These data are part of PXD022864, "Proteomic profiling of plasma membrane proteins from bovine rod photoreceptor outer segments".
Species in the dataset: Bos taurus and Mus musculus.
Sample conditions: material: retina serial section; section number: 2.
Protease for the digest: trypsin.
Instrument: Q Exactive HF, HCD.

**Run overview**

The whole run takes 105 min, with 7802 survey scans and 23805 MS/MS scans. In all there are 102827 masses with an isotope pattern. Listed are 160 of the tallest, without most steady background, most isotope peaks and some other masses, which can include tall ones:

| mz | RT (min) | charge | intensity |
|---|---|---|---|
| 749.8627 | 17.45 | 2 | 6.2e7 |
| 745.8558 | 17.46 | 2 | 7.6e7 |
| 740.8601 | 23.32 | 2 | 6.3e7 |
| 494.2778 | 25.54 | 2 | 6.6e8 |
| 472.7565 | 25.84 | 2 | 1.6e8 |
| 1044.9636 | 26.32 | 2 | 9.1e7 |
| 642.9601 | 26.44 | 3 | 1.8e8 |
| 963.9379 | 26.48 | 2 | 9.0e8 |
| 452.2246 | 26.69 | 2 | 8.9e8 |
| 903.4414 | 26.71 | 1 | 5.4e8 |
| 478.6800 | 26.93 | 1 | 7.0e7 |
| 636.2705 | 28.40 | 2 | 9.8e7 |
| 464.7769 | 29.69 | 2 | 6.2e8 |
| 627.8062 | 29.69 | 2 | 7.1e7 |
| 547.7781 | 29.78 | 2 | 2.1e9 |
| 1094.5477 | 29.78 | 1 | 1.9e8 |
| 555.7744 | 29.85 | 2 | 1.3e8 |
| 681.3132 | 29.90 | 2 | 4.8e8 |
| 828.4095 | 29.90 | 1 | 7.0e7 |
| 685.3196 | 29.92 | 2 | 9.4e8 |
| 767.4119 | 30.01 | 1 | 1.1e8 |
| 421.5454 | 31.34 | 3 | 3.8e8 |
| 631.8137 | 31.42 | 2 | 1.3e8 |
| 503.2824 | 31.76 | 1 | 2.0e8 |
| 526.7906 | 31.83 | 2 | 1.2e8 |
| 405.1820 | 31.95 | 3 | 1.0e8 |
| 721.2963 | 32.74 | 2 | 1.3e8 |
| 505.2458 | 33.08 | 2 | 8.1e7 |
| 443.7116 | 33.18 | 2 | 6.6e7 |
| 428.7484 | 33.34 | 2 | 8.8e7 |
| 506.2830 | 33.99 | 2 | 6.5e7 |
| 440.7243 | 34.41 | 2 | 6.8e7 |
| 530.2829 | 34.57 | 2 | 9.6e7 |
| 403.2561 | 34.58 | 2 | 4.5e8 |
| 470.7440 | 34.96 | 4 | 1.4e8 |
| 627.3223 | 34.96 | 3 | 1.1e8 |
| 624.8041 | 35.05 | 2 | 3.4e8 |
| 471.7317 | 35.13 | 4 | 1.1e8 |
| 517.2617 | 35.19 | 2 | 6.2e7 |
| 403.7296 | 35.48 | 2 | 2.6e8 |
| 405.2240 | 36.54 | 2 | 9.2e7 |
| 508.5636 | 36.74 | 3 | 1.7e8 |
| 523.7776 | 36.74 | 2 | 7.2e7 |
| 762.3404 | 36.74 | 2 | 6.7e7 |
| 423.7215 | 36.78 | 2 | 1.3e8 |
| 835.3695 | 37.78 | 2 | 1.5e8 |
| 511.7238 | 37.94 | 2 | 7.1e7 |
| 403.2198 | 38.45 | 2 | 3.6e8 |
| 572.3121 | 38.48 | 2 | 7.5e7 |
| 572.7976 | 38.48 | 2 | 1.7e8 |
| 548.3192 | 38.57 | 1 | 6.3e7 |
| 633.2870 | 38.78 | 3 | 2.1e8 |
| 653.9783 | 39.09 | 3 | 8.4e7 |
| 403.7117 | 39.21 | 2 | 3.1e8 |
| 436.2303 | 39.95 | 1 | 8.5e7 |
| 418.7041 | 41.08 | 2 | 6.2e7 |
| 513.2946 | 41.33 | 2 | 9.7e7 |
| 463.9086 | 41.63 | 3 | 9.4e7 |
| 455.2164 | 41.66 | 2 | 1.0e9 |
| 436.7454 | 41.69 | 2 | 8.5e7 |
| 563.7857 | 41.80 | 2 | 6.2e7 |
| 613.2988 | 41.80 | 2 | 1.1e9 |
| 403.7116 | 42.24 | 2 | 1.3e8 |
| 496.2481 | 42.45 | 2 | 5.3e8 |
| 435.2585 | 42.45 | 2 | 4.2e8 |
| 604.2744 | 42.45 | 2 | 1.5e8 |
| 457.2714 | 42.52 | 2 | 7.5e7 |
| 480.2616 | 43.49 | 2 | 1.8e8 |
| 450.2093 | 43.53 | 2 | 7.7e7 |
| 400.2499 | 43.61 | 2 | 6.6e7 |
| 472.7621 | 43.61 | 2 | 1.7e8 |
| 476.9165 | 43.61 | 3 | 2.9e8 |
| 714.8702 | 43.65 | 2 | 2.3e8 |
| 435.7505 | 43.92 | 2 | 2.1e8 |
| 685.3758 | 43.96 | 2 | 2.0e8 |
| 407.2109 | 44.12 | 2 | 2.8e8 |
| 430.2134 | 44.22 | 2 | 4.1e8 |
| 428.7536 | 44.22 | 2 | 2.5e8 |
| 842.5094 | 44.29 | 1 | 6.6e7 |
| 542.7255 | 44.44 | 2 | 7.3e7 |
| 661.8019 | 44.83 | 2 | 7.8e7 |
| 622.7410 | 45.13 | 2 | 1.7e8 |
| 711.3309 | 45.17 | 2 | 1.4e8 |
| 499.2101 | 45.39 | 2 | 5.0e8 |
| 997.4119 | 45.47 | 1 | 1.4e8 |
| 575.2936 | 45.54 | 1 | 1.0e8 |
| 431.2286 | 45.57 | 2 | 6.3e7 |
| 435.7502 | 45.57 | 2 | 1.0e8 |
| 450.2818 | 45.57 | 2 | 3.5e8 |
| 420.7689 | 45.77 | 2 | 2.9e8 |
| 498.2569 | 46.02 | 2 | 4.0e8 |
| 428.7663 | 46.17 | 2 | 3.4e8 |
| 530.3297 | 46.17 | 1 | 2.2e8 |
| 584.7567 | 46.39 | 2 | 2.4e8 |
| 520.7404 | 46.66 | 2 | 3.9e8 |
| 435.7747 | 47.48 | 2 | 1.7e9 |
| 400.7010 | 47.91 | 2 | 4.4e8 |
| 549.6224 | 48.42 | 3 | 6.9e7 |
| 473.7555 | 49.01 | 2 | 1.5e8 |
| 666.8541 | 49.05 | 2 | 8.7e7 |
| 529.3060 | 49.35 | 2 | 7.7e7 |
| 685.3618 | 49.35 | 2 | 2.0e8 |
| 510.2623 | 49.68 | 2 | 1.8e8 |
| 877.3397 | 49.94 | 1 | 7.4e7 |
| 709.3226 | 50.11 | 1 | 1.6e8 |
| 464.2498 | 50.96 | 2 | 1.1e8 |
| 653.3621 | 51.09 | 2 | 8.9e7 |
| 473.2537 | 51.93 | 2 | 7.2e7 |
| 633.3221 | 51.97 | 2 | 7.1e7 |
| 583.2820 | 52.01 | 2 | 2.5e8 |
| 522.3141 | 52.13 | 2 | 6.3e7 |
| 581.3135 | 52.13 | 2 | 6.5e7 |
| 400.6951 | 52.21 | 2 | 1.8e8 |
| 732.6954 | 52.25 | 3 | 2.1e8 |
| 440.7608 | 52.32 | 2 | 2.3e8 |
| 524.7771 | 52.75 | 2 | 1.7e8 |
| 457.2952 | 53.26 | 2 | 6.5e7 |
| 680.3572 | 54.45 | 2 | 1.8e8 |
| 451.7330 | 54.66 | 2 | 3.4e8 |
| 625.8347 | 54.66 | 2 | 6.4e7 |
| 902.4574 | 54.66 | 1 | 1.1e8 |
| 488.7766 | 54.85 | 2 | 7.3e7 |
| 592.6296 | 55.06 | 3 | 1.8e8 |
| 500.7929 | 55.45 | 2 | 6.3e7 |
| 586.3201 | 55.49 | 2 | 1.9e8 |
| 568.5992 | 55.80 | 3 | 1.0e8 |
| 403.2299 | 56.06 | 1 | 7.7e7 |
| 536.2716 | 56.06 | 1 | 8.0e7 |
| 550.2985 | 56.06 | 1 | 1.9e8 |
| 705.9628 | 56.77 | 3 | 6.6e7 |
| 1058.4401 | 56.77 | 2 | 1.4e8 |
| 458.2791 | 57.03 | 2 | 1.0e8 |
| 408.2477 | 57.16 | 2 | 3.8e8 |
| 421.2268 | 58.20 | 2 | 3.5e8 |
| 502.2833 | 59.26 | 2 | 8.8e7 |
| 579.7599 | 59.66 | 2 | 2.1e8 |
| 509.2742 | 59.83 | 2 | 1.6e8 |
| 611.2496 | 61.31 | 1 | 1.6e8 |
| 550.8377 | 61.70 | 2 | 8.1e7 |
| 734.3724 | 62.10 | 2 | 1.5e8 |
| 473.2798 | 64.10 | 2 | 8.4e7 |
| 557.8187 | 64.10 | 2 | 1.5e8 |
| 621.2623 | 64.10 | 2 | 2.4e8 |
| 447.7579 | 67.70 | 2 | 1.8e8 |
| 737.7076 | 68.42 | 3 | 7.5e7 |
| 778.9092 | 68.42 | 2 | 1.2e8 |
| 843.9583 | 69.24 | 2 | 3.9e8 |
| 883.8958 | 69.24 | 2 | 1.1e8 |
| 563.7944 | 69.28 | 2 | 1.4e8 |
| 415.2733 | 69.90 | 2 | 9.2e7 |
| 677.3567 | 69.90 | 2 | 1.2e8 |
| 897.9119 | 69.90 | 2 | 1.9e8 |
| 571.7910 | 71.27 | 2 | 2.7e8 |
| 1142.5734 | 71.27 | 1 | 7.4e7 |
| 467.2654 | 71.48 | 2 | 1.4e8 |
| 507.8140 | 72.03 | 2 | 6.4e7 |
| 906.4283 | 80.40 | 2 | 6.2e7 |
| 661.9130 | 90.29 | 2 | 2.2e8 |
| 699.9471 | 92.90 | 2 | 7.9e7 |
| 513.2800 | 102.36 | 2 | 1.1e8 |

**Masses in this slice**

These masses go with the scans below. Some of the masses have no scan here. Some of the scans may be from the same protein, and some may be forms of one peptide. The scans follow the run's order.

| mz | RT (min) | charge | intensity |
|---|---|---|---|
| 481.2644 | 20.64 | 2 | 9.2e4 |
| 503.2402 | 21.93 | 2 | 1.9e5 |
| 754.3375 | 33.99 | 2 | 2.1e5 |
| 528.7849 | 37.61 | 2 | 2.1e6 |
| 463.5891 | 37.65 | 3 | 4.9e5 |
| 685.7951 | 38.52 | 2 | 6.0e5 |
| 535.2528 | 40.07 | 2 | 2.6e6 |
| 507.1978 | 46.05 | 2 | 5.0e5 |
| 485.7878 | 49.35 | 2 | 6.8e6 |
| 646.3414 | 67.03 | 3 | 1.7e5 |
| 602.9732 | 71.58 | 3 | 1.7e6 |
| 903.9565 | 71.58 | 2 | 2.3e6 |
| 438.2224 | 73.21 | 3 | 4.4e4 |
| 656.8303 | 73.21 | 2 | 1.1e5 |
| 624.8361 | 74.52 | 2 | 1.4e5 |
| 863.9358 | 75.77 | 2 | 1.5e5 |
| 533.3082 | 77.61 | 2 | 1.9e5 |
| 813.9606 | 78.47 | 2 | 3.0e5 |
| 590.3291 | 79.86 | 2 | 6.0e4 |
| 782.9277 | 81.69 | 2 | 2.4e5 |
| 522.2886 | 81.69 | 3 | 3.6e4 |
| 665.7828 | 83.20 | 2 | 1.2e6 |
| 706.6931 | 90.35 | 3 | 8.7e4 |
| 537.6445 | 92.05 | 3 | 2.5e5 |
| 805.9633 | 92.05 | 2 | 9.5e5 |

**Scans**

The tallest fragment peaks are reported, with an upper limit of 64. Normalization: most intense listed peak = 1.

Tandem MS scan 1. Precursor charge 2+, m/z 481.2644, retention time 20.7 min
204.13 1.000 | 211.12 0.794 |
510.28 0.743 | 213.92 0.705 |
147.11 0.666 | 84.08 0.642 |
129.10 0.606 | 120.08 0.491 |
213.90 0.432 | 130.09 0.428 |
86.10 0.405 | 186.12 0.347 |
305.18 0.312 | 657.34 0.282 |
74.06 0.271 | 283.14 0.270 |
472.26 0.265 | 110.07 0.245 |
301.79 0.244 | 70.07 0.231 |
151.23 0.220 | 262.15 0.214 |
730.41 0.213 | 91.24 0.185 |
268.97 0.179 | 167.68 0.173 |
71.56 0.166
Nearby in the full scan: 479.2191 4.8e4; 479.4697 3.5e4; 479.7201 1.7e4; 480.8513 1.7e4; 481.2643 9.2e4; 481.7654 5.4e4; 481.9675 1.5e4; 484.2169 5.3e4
Assignments: immonium P 70.07; immonium T 74.06; immonium K-NH3 84.08; immonium F 120.08; y1-H2O 129.10; y1-NH3 130.09; y1 147.11; y2-H2O 186.12; y2 204.13; b2-NH3 211.12; y3 305.18; precursor-H2O²⁺ 472.26; b5 510.28; b6 657.34
Assignment: ARPGQFTGK
Posterior probability: 0.98
Other possibilities: none
Protein: Retinal guanylyl cyclase 1 (Gucy2e, P52785)

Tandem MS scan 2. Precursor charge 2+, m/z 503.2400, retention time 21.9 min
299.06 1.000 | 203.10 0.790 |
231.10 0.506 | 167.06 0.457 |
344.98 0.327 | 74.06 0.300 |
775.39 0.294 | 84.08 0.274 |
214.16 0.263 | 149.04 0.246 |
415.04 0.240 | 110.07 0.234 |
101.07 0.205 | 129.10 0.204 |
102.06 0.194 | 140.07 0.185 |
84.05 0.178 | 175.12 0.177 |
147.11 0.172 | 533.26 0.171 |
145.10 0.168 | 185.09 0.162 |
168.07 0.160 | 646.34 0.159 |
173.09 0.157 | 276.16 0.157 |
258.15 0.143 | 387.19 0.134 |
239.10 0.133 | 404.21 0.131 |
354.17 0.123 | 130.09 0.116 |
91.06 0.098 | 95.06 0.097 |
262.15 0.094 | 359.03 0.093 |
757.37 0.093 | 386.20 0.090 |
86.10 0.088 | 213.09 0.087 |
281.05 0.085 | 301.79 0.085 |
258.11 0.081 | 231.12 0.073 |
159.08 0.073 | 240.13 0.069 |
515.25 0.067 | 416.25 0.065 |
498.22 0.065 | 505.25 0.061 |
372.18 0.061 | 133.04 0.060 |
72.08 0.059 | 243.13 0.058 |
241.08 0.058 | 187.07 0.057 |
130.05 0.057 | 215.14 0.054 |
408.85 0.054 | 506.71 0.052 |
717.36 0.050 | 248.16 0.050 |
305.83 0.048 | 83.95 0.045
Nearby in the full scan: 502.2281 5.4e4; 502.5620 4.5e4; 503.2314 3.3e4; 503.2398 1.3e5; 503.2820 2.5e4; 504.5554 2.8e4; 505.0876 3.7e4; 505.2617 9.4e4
Assignments: a1 74.06; immonium E-H2O 84.05; immonium K-NH3 84.08; immonium L/I 86.10; immonium Q 101.07; immonium E 102.06; y1-H2O 129.10; y1-NH3 130.09; y1 147.11; a2 203.10; b2-H2O 213.09; b2 231.10; y2-H2O 258.15; y2 276.16; y3-H2O 386.20; y3-NH3 387.19; y3 404.21; y4-H2O 515.25; y4 533.26; y5 646.34; y6-H2O 757.37; y6 775.39
Assignment: TEELEQEK
Posterior probability: 0.99
Other possibilities: none
Protein: Retinal guanylyl cyclase 1 (Gucy2e, P52785)

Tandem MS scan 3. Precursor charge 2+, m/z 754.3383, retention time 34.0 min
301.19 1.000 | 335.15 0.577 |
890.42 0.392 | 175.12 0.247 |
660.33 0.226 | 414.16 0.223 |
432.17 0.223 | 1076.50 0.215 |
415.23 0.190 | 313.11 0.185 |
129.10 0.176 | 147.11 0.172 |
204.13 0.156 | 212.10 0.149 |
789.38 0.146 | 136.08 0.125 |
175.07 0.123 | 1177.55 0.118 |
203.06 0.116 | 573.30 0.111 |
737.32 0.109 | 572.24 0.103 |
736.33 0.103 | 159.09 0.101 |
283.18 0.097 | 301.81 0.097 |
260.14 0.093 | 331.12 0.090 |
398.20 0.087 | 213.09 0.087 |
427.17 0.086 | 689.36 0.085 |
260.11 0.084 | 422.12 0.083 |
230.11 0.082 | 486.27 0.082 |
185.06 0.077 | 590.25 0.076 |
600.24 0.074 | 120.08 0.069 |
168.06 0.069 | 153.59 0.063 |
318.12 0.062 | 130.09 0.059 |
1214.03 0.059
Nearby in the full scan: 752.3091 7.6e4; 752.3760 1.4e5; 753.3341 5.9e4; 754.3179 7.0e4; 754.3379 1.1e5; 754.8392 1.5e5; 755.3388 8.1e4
Assignments: y1-H2O 129.10; y1-NH3 130.09; y1 147.11; immonium W 159.09; a2 175.07; b2-H2O 185.06; b2 203.06; y2 204.13; internal NP 212.10; internal QT 230.11; y3-H2O 283.18; y3 301.19; b3-H2O 313.11; b3 331.12; y4-NH3 398.20; b4-H2O 414.16; y4 415.23; b4 432.17; y5 486.27; y6 573.30; b5-H2O 600.24; y7 660.33; y8 789.38; y9 890.42; y10 1076.50; y11 1177.55
Assignment: DSQTWTESSANPGK
Posterior probability: 0.99
Other possibilities: none
Protein: Palmitoyltransferase ZDHHC2 (Zdhhc2, P59267)

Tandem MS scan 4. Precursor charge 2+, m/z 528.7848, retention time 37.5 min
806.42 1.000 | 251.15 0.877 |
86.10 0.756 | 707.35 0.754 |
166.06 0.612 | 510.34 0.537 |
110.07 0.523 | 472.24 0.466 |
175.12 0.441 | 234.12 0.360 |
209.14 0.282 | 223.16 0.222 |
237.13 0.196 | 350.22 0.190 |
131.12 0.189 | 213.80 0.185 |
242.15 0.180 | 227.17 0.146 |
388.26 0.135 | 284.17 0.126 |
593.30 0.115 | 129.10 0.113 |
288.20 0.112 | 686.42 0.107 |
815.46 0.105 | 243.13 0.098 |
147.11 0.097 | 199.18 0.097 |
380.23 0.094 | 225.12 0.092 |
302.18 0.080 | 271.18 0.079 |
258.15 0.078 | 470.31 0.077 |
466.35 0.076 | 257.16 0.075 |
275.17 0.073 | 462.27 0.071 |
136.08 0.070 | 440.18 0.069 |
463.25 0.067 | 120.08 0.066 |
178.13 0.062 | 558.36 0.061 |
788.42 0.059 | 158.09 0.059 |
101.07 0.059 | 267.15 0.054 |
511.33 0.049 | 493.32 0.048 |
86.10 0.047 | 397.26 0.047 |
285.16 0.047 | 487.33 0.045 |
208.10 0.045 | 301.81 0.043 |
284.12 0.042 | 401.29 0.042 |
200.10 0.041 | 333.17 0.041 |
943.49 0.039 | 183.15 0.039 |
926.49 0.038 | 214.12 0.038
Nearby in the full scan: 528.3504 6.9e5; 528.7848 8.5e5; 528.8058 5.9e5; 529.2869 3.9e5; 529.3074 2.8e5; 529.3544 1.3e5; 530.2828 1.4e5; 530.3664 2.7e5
Assignments: immonium L/I 86.10; immonium H 110.07; y1-NH3 158.09; y1 175.12; internal HV-CO 209.14; internal VN 214.12; a2 223.16; internal HV 237.13; b2 251.15; y2-NH3 257.16; b3 350.22; y4 462.27; y8²⁺ 472.24; y5 593.30; y6 707.35; y7-H2O 788.42; y7 806.42
Assignment: IHVNMSTVR
Posterior probability: 0.99
Other possibilities: none
Protein: Retinal guanylyl cyclase 1 (Gucy2e, P52785)
Probable second peptide in the scan: IQEGAAVLQK (2+), giving y1 147.11; b2 242.15; y2 275.17; y3 388.26; y4 487.33; y5 558.36; y7 686.42; y8 815.46

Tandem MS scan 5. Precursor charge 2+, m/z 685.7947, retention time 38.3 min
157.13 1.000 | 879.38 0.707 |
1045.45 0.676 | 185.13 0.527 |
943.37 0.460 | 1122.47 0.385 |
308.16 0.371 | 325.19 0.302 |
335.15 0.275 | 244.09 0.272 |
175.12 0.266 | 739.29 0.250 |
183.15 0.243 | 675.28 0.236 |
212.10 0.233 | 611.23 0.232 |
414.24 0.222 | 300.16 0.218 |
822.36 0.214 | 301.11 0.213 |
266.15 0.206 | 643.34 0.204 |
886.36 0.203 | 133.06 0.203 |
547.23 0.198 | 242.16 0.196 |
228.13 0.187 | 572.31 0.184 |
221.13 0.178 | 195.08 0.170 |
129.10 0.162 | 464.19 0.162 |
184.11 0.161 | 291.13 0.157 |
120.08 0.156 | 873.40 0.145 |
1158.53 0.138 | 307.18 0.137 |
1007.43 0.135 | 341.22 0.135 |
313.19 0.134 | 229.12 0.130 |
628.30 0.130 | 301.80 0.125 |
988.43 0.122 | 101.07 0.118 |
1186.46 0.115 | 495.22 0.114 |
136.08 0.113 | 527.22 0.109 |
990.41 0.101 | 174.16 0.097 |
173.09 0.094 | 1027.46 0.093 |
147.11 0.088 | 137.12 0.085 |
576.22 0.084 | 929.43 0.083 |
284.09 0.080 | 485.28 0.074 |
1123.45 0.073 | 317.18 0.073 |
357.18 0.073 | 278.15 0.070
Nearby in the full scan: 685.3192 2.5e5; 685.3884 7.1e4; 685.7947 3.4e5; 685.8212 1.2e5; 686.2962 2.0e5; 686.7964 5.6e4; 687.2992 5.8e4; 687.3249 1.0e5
Assignments: immonium Q 101.07; immonium F 120.08; a2 157.13; y1 175.12; b2 185.13; b3 300.16; internal DQG 301.11; y2 335.15; internal LDQ 357.18; y3 464.19; y8-H2O²⁺ 527.22; y4-CH4SO 547.23; y4 611.23; y5-CH4SO 675.28; y5 739.29; y6-CH4SO 822.36; y7-CH4SO 879.38; y6 886.36; y7 943.37; y8-CH4SO 1007.43; y9-CH4SO 1122.47; y9 1186.46
Assignment: ALDQGFQM(ox)EC(cam)R
Posterior probability: 0.99
Other possibilities: none
Protein: Retinal guanylyl cyclase 1 (Gucy2e, P52785)

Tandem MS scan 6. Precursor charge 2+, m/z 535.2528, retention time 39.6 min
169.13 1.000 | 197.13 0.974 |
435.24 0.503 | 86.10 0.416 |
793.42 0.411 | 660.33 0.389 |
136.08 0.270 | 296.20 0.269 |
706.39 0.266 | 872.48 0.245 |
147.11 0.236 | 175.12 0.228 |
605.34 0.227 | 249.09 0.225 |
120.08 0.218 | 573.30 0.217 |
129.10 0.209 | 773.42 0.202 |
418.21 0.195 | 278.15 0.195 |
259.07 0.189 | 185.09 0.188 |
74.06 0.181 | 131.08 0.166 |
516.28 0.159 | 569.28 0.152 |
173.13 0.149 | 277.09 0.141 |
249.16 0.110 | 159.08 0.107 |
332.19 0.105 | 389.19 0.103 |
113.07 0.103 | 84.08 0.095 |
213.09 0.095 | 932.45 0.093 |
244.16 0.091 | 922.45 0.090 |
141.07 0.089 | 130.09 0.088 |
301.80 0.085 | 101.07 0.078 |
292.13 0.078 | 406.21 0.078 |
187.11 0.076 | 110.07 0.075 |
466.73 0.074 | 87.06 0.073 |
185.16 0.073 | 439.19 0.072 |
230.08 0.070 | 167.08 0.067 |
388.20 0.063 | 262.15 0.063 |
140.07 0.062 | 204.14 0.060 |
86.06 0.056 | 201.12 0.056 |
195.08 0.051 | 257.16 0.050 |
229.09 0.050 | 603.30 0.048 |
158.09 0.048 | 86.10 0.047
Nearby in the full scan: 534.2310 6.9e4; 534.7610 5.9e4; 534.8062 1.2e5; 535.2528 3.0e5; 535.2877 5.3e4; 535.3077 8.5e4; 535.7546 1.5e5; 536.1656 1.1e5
Assignments: immonium T 74.06; immonium L/I 86.10; immonium Y 136.08; y1-NH3 158.09; y1 175.12; b2-CH4SO 213.09; a2 249.09; b2-H2O 259.07; b2 277.09; y3-NH3 418.21; y3 435.24; y5 605.34; y6 706.39; y7 793.42
Assignment: M(ox)ESTGLPYR
Posterior probability: 0.99
Other possibilities: none
Protein: Retinal guanylyl cyclase 1 (Gucy2e, P52785) (or a close relative)

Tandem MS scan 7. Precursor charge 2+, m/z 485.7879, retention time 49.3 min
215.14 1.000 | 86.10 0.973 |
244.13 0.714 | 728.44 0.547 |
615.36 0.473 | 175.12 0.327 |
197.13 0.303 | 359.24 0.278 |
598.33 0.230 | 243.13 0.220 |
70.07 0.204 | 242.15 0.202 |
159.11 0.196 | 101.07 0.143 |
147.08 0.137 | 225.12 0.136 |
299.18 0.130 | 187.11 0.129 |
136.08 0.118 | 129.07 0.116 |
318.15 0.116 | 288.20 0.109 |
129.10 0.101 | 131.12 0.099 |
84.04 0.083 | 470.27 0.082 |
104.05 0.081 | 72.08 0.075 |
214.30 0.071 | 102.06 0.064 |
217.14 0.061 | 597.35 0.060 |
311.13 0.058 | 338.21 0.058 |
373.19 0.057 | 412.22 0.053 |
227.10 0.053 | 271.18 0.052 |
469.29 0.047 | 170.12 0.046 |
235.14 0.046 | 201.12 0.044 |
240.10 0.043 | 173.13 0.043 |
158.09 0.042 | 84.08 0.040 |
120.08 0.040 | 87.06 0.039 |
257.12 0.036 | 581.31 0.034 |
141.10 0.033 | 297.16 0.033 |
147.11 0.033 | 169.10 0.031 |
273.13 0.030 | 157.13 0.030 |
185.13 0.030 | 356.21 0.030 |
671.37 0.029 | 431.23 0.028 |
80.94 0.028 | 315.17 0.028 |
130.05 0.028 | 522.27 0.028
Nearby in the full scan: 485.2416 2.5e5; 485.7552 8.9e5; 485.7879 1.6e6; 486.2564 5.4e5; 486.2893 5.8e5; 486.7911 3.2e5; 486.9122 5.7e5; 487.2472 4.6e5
Assignments: immonium E-H2O 84.04; immonium L/I 86.10; immonium Q 101.07; a1 102.06; internal AL-CO 157.13; y1-NH3 158.09; y1 175.12; internal AL 185.13; a2 215.14; b2-H2O 225.12; internal LQ 242.15; b2 243.13; internal QQ 257.12; y2-NH3 271.18; y2 288.20; b3-H2O 338.21; y6-NH3²⁺ 356.21; y3 359.24; y4-H2O 469.29; y4-NH3 470.27; y5-NH3 598.33; y5 615.36; y6 728.44
Assignment: EILQQALR
Posterior probability: 0.99
Other possibilities: none
Protein: Retinol-binding protein 3 (Rbp3, P49194)

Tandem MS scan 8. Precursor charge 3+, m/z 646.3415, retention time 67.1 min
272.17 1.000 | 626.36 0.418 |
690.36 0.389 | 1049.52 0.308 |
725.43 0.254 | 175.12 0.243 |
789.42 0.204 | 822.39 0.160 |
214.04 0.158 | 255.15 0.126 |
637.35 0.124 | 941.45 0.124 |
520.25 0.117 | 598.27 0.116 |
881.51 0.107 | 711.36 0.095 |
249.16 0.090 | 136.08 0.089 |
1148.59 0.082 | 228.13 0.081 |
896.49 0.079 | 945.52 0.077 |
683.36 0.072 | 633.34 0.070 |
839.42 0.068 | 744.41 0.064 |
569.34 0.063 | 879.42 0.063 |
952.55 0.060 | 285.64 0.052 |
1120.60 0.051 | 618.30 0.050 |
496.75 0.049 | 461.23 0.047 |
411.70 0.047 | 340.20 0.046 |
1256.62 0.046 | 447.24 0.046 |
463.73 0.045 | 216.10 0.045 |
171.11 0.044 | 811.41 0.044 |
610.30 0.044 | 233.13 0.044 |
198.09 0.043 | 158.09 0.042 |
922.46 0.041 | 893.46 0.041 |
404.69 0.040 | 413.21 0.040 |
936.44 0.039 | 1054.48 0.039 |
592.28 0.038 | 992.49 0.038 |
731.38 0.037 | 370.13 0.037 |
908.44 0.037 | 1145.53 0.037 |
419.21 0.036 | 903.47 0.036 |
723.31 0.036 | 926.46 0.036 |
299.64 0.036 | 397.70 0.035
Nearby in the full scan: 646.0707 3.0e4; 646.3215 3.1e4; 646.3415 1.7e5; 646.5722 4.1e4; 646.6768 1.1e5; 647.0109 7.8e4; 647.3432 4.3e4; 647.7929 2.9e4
Assignments: y1-NH3 158.09; b2 171.11; y1 175.12; internal VAG 228.13; y2-NH3 255.15; y2 272.17; b8²⁺ 411.70; y3 419.21; b9²⁺ 461.23; b10²⁺ 496.75; y4 520.25; y5-CH4SO 569.34; y6-CH4SO 626.36; y5 633.34; y6 690.36; y7-CH4SO 725.43; y7 789.42; b8 822.39; y18-H2O²⁺ 903.47; y9 945.52; b10 992.49; b11 1049.52; a12 1120.60; b12 1148.59
Assignment: IGLHSGPC(cam)VAGVVGLTM(ox)PR
Posterior probability: 0.99
Other possibilities: none
Protein: Retinal guanylyl cyclase 1 (Gucy2e, P52785) (or a close relative)

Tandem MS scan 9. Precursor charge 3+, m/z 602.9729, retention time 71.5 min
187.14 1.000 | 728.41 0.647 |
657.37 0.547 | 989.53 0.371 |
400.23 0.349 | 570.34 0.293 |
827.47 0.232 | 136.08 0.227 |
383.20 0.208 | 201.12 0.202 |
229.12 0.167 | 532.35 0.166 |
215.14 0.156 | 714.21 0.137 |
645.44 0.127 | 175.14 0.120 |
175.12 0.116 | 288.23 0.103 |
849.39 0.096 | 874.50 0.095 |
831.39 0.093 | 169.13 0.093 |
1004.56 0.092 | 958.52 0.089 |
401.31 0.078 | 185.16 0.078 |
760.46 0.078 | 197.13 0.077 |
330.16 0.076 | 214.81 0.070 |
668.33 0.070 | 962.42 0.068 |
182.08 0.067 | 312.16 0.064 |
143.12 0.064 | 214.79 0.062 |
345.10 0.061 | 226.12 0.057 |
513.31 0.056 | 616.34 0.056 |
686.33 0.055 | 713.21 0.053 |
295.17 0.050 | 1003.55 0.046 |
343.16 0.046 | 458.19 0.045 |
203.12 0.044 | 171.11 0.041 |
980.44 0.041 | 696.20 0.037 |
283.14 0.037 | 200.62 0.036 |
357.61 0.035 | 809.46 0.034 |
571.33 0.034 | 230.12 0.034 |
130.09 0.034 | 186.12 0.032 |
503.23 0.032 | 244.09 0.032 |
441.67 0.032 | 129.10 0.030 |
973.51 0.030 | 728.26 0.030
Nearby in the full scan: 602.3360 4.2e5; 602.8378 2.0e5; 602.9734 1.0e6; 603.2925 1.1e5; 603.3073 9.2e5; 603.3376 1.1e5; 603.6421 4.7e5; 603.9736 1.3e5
Assignments: immonium Y 136.08; internal IG-CO 143.12; internal IG 171.11; y1 175.12; internal TI-CO 187.14; internal TI-H2O 197.13; y3²⁺ 200.62; a2 201.12; internal TI 215.14; internal PQ 226.12; b2 229.12; internal GDA 244.09; b3-H2O 312.16; b3 330.16; y3-NH3 383.20; y3 400.23; y4 513.31; y5 570.34; y6 657.37; b7-H2O 668.33; y7 728.41; y8-H2O 809.46; y8 827.47; b8-H2O 831.39; y9 958.52; b9 980.44
Assignment: VETIGDAYMVASGLPQR
Posterior probability: 0.99
Other possibilities: none
Protein: Retinal guanylyl cyclase 1 (Gucy2e, P52785) (or a close relative)

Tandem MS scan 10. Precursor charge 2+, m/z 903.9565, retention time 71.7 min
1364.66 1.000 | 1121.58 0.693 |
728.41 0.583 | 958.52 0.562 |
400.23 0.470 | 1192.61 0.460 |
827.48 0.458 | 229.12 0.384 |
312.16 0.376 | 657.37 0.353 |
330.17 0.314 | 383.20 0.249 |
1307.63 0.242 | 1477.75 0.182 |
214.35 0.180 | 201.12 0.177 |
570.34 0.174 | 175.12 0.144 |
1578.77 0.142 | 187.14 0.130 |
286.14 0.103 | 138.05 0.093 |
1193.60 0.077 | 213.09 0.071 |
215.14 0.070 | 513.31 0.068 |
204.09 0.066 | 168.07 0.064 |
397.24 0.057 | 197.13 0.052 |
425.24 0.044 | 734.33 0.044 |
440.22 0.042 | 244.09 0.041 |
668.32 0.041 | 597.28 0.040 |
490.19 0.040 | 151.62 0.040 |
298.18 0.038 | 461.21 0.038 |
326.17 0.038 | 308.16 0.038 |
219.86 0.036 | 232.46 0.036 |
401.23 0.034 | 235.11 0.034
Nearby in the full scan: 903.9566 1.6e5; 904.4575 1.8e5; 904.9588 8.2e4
Same neutral mass as scan 9, at another charge and at about the same time. Recurring here: that scan's y1, y3, y4, y5, y6, y7, y8 and y9.
Assignments: y1 175.12; internal TI-CO 187.14; internal TI-H2O 197.13; a2 201.12; internal TI 215.14; b2 229.12; internal GDA 244.09; internal IGD 286.14; b3-H2O 312.16; b3 330.17; y3-NH3 383.20; y3 400.23; b4-H2O 425.24; y4 513.31; y5 570.34; y6 657.37; b7-H2O 668.32; y7 728.41; y8 827.48; y9 958.52; y10 1121.58; y11 1192.61; y13 1364.66; y14 1477.75
Assignment: VETIGDAYMVASGLPQR
Posterior probability: 0.99
Other possibilities: none
Protein: Retinal guanylyl cyclase 1 (Gucy2e, P52785) (or a close relative)

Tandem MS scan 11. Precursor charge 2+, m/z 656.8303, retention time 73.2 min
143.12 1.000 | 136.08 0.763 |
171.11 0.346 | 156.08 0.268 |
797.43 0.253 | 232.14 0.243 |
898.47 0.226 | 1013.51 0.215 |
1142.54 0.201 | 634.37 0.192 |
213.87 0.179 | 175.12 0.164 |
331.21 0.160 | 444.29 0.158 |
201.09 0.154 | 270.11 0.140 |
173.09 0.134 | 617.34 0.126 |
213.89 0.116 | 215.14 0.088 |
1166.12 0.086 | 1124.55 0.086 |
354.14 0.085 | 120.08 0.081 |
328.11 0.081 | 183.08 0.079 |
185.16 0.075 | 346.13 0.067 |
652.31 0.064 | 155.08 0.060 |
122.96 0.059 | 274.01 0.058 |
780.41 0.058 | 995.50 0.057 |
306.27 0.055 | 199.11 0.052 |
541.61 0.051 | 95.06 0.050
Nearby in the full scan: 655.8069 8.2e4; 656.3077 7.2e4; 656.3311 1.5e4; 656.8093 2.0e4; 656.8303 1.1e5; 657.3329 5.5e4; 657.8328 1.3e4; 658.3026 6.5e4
Assignments: immonium Y 136.08; a2 143.12; b2 171.11; y1 175.12; y2 232.14; internal EDT-H2O 328.11; y3 331.21; internal EDT 346.13; internal YW(kyn) 354.14; y4 444.29; y5-NH3 617.34; y5 634.37; y6-NH3 780.41; y6 797.43; y7 898.47; y8-H2O 995.50; y8 1013.51; y9-H2O 1124.55; y9 1142.54
Assignment: GIEDTYW(kyn)LVGR
Posterior probability: 0.90
Other possibilities: none
Protein: Retinal guanylyl cyclase 1 (Gucy2e, P52785)

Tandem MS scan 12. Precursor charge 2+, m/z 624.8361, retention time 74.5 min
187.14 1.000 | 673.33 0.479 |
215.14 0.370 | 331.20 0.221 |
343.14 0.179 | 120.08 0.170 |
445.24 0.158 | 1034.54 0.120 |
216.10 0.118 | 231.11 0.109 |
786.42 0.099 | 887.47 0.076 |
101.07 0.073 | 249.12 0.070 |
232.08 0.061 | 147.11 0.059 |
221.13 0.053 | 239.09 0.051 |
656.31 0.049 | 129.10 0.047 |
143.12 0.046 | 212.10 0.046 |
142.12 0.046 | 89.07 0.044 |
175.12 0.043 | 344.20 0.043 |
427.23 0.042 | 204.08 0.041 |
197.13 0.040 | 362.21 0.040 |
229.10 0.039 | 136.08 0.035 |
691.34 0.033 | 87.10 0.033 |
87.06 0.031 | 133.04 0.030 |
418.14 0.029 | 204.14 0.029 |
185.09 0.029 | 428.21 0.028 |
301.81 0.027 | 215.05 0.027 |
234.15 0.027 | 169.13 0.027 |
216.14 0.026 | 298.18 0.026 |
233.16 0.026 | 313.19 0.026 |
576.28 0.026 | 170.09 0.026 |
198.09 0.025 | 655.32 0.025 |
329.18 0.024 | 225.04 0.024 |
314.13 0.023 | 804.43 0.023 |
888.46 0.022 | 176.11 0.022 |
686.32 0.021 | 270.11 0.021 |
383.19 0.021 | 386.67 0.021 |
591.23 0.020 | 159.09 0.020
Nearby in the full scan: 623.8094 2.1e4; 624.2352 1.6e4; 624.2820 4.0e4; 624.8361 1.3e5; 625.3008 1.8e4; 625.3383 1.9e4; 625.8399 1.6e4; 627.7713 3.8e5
Assignments: immonium N 87.06; immonium F 120.08; y1-H2O 129.10; y1 147.11; internal PS 185.09; a2 187.14; b2-H2O 197.13; internal NP 212.10; b2 215.14; internal FT-CO 221.13; internal PM 229.10; internal FT-H2O 231.11; y2 234.15; internal FT 249.12; y3-H2O 313.19; y3 331.20; internal PMN 343.14; b3-H2O 344.20; b3 362.21; y4-H2O 427.23; y4-NH3 428.21; y4 445.24; y5 576.28; y6-H2O 655.32; y6-NH3 656.31; y6 673.33; y7 786.42; b7 804.43; y8 887.47; y9 1034.54
Assignment: TIFTLPMNPSK
Posterior probability: 0.99
Other possibilities: none
Protein: Palmitoyltransferase ZDHHC2 (Zdhhc2, P59267)

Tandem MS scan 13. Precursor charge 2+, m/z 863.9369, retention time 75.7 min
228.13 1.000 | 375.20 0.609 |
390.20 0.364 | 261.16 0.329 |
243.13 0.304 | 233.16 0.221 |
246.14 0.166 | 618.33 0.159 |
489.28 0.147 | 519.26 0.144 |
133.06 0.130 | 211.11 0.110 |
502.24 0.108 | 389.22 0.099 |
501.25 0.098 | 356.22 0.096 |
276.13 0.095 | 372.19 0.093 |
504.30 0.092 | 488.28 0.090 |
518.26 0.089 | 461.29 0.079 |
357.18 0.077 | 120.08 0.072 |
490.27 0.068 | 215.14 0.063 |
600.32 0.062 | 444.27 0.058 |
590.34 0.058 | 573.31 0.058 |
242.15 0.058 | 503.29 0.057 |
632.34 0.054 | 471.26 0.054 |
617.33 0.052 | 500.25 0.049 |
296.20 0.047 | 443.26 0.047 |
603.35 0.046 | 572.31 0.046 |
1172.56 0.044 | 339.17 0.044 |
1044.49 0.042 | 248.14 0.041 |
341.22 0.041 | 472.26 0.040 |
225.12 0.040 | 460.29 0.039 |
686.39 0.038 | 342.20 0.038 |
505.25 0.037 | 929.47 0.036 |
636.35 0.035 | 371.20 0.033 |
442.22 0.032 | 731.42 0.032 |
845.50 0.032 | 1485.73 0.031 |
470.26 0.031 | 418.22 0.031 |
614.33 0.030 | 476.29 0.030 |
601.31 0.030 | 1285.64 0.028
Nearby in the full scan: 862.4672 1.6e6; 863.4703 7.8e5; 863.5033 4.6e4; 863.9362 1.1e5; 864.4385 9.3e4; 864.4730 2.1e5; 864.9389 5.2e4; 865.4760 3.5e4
Assignments: b2-NH3 225.12; b2 242.15; b3 371.20; y3-NH3 372.19; y3 389.22; y5 603.35; y7 929.47; y8 1044.49; y9 1172.56; y10 1285.64; y12 1485.73
Assignment: LQEALQDYYTLVDR
Posterior probability: 0.90
Other possibilities: none
Protein: Retinol-binding protein 3 (Rbp3, P49194)

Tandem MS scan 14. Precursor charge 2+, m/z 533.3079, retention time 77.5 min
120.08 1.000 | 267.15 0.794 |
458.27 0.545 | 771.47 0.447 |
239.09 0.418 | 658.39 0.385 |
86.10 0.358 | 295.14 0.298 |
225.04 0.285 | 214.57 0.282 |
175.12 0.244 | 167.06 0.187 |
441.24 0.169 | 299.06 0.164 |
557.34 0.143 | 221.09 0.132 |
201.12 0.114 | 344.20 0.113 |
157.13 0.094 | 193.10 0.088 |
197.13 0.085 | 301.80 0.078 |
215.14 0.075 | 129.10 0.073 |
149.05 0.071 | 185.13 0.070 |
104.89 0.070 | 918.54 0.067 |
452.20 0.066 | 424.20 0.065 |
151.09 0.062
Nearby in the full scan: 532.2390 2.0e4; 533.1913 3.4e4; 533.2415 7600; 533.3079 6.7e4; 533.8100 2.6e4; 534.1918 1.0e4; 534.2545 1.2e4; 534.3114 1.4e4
Assignments: immonium L/I 86.10; immonium F 120.08; y1 175.12; internal VP 197.13; internal TV 201.12; internal LT 215.14; a2 267.15; b2 295.14; y3-NH3 344.20; y4-NH3 441.24; y4 458.27; y5 557.34; y6 658.39; y7 771.47; y8 918.54
Assignment: FFLTVPVSR
Posterior probability: 0.99
Other possibilities: none
Protein: Retinol-binding protein 3 (Rbp3, P49194)

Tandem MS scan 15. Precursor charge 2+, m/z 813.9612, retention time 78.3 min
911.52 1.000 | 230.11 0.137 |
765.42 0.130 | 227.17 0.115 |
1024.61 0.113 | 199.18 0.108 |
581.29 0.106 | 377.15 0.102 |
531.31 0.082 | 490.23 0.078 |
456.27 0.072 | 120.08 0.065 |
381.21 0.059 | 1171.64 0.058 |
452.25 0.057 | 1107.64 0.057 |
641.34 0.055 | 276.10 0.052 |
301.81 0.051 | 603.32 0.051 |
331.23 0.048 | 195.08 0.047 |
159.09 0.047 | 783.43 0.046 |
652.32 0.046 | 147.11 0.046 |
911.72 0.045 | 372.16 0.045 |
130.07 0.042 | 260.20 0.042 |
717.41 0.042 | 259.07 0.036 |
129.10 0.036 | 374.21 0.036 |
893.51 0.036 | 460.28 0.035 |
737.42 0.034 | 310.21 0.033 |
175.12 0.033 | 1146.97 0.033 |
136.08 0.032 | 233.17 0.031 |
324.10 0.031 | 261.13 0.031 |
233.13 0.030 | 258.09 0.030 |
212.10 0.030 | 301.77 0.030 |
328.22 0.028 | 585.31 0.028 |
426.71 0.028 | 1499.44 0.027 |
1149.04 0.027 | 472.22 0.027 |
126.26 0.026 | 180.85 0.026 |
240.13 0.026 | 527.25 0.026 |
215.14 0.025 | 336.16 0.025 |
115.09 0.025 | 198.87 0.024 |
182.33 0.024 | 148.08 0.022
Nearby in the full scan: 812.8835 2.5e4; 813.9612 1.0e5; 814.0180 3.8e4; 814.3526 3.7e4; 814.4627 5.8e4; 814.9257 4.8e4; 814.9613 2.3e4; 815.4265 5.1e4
Assignments: y1-H2O 129.10; y1 147.11; a2 199.18; internal TQ-H2O 212.10; internal LT 215.14; b2 227.17; internal TQ 230.11; internal M(ox)L-CO 233.13; y2 260.20; internal M(ox)L 261.13; internal QM(ox) 276.10; b3-H2O 310.21; y3 331.23; internal TQM(ox) 377.15; internal PPSV 381.21; internal PPSVA 452.25; y9²⁺ 456.27; y4 460.28; internal LTQM(ox) 490.23; y5 531.31; internal PPSVAE 581.29; b5-H2O 585.31; b5 603.32; y12-H2O²⁺ 641.34; y7 717.41; y9-H2O 893.51; y9 911.52; y10 1024.61; y11-CH4SO 1107.64; y11 1171.64
Assignment: LLTQM(ox)LPPSVAEALK
Posterior probability: 0.99
Other possibilities: none
Protein: Retinal guanylyl cyclase 1 (Gucy2e, P52785) (or a close relative)

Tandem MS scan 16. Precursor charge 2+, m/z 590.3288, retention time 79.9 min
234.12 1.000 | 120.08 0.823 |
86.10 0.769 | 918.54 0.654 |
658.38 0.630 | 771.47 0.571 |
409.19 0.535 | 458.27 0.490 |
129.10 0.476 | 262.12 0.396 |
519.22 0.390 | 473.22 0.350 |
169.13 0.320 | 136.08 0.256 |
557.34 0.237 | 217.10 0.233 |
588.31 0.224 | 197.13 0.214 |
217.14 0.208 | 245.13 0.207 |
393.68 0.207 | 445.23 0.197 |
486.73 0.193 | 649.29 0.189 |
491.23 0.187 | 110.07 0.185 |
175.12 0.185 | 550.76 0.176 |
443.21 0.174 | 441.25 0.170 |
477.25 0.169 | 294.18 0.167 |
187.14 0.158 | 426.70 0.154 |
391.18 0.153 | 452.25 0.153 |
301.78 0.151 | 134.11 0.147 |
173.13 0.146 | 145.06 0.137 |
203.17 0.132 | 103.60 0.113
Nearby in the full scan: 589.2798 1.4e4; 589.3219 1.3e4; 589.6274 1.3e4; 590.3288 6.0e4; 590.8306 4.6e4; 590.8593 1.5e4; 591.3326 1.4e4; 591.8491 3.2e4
Relative to scan 14, this peptide measures about 114.04 Da heavier. The peaks in common include that scan's y1, y4, y5, y6, y7 and y8. Moved by the same mass: that scan's b2 to 409.19 (b3 here).
Assignments: immonium L/I 86.10; immonium F 120.08; internal VP-CO 169.13; y1 175.12; internal VP 197.13; a2 234.12; b2 262.12; b3-H2O 391.18; b3 409.19; y4-NH3 441.25; y4 458.27; y5 557.34; y6 658.38; y7 771.47; y8 918.54
Assignment: NFFLTVPVSR
Posterior probability: 0.99
Other possibilities: none
Protein: Retinol-binding protein 3 (Rbp3, P49194)

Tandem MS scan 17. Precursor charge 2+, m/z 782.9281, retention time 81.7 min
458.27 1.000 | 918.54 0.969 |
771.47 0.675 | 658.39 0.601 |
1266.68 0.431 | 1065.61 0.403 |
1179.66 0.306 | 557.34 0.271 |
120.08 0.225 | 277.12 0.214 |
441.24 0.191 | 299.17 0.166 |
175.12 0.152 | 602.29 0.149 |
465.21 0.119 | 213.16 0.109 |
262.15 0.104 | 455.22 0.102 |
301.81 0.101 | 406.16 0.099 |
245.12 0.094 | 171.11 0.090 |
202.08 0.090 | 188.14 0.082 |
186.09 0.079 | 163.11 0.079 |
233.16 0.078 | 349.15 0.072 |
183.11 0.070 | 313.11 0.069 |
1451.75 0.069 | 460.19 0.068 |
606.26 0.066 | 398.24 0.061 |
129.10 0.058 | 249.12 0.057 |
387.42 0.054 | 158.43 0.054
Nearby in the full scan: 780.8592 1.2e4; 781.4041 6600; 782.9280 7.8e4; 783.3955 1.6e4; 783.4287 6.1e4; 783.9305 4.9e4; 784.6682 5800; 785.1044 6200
Compared with scan 16, the neutral mass is about 385.20 Da heavier. Recurring here: that scan's y1, y4, y5, y6, y7 and y8.
Assignments: immonium F 120.08; b2 171.11; y1 175.12; internal GQ 186.09; internal SN 202.08; y2-NH3 245.12; y2 262.15; b3 299.17; internal SNF 349.15; y4-NH3 441.24; y4 458.27; y5 557.34; y6 658.39; y7 771.47; y8 918.54; y9 1065.61; y10 1179.66; y11 1266.68; y13 1451.75
Assignment: IGQSNFFLTVPVSR
Posterior probability: 0.99
Other possibilities: none
Protein: Retinol-binding protein 3 (Rbp3, P49194)

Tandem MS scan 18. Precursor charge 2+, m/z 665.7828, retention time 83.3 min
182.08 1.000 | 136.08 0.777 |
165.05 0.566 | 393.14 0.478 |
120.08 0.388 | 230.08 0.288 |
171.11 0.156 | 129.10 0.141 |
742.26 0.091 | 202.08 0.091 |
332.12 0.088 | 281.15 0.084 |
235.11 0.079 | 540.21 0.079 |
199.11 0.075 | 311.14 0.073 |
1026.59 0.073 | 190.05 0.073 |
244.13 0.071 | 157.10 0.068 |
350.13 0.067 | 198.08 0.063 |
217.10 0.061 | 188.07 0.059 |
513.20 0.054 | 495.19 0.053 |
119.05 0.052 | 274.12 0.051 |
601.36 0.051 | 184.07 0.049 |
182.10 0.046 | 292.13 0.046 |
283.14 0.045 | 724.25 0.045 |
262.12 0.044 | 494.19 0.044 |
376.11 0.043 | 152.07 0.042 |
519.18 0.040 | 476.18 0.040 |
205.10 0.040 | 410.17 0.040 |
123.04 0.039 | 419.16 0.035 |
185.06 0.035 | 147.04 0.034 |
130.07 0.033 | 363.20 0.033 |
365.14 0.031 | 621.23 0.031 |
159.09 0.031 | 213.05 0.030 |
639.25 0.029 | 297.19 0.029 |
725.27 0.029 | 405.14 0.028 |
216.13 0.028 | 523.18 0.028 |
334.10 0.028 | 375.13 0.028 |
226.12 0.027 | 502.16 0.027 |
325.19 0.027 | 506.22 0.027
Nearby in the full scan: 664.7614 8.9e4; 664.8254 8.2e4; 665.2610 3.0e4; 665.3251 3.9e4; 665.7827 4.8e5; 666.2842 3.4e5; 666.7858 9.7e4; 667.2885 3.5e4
Assignments: no ion series assigned
Assignment: unidentified

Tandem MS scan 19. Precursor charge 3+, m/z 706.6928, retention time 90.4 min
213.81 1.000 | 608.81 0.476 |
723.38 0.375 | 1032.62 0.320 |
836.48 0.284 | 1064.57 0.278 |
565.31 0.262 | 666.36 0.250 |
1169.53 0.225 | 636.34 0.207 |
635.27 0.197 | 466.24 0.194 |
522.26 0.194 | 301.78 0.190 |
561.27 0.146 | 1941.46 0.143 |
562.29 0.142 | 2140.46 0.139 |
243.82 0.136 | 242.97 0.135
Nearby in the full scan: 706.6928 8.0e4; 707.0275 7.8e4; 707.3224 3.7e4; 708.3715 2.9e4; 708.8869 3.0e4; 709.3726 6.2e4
Assignments: y4 466.24; b5 522.26; y5 565.31; y6 636.34; y7 723.38; y8 836.48; y10 1064.57; b11 1169.53
Assignment: HAAEIANM(ox)SLDILSAVGSFR
Posterior probability: 0.90
Other possibilities: none
Protein: Retinal guanylyl cyclase 1 (Gucy2e, P52785)

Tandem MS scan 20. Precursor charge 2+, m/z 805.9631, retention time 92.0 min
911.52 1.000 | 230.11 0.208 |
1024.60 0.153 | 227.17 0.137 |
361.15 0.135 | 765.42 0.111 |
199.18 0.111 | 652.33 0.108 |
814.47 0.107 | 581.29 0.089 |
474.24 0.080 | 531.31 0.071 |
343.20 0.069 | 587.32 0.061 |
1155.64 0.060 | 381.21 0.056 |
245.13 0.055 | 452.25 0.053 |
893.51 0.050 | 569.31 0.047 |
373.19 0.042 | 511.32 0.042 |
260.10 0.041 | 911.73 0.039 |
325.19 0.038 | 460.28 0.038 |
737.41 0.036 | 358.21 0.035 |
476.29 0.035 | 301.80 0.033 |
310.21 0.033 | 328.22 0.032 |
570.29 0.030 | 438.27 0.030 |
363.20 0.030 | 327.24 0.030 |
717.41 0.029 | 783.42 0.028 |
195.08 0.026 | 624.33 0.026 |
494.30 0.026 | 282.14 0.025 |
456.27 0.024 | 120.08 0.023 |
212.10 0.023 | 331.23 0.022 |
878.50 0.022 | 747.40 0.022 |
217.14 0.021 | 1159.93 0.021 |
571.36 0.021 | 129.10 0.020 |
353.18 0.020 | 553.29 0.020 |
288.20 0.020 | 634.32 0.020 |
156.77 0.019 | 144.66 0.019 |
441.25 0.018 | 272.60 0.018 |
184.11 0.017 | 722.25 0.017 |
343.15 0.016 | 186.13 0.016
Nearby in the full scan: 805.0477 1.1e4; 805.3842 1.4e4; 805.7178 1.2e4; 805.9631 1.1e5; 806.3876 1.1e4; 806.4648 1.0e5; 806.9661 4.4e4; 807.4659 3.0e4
Relative to scan 15, this peptide measures about 16.00 Da lighter. The peaks in common include that scan's b2, y3, y4, y5, y7, y9 and y10. Shifted by that mass: scan 15's b5 to 587.32, y11 to 1155.64.
Assignments: y1-H2O 129.10; a2 199.18; internal TQ-H2O 212.10; internal ML-CO 217.14; b2 227.17; internal TQ 230.11; internal ML 245.13; internal QM 260.10; internal PPS 282.14; b3-H2O 310.21; internal LTQ-H2O 325.19; b3 328.22; y3 331.23; internal LTQ 343.20; internal TQM 361.15; internal QML 373.19; internal PPSV 381.21; b4-H2O 438.27; internal PPSVA 452.25; y4 460.28; internal LTQM 474.24; y5 531.31; b5-H2O 569.31; b5-NH3 570.29; internal PPSVAE 581.29; b5 587.32; y7 717.41; y8 814.47; y9-H2O 893.51; y9 911.52; y10 1024.60; y11 1155.64
Assignment: LLTQMLPPSVAEALK
Posterior probability: 0.99
Other possibilities: none
Protein: Retinal guanylyl cyclase 1 (Gucy2e, P52785) (or a close relative)

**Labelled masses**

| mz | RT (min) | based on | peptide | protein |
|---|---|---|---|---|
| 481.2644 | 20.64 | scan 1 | ARPGQFTGK | Gucy2e |
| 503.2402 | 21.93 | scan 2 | TEELEQEK | Gucy2e |
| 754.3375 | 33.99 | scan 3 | DSQTWTESSANPGK | Zdhhc2 |
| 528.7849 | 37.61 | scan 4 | IHVNMSTVR | Gucy2e |
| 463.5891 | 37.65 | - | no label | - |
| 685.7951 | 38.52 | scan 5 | ALDQGFQM(ox)EC(cam)R | Gucy2e |
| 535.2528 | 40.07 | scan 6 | M(ox)ESTGLPYR | Gucy2e (or a close relative) |
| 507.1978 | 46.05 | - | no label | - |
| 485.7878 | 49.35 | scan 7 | EILQQALR | Rbp3 |
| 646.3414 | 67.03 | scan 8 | IGLHSGPC(cam)VAGVVGLTM(ox)PR | Gucy2e (or a close relative) |
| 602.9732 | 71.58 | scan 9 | VETIGDAYMVASGLPQR | Gucy2e (or a close relative) |
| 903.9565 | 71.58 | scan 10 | VETIGDAYMVASGLPQR | Gucy2e (or a close relative) |
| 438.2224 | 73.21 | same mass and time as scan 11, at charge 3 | GIEDTYW(kyn)LVGR | Gucy2e |
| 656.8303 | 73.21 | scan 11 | GIEDTYW(kyn)LVGR | Gucy2e |
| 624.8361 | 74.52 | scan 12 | TIFTLPMNPSK | Zdhhc2 |
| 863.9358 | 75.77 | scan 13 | LQEALQDYYTLVDR | Rbp3 |
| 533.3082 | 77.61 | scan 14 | FFLTVPVSR | Rbp3 |
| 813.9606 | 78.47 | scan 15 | LLTQM(ox)LPPSVAEALK | Gucy2e (or a close relative) |
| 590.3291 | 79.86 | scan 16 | NFFLTVPVSR | Rbp3 |
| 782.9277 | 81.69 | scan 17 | IGQSNFFLTVPVSR | Rbp3 |
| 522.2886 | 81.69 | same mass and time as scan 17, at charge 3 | IGQSNFFLTVPVSR | Rbp3 |
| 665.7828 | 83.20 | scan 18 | no label | - |
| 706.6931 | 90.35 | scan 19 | HAAEIANM(ox)SLDILSAVGSFR | Gucy2e |
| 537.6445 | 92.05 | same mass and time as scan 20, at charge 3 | LLTQMLPPSVAEALK | Gucy2e (or a close relative) |
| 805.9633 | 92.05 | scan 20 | LLTQMLPPSVAEALK | Gucy2e (or a close relative) |

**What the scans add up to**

- Scans 1, 2, 4, 5, 6, 8, 9, 10, 11, 15, 19 and 20: 10 peptides of Retinal guanylyl cyclase 1 (Gucy2e, P52785). These scans cover residues 842-849, 855-869, 927-943, 948-967, 980-998, 1012-1029, 1033-1043, 1052-1062 and 1100-1108 of its 1108 residues. 4 of the peptides could also come from a close relative.
- Scans 3 and 12: 2 peptides of Palmitoyltransferase ZDHHC2 (Zdhhc2, P59267). These scans cover residues 72-82 and 337-350 of its 366 residues.
- Scans 7, 13, 14, 16 and 17: 5 peptides of Retinol-binding protein 3 (Rbp3, P49194). These scans cover residues 271-284, 333-346 and 1226-1233 of its 1234 residues.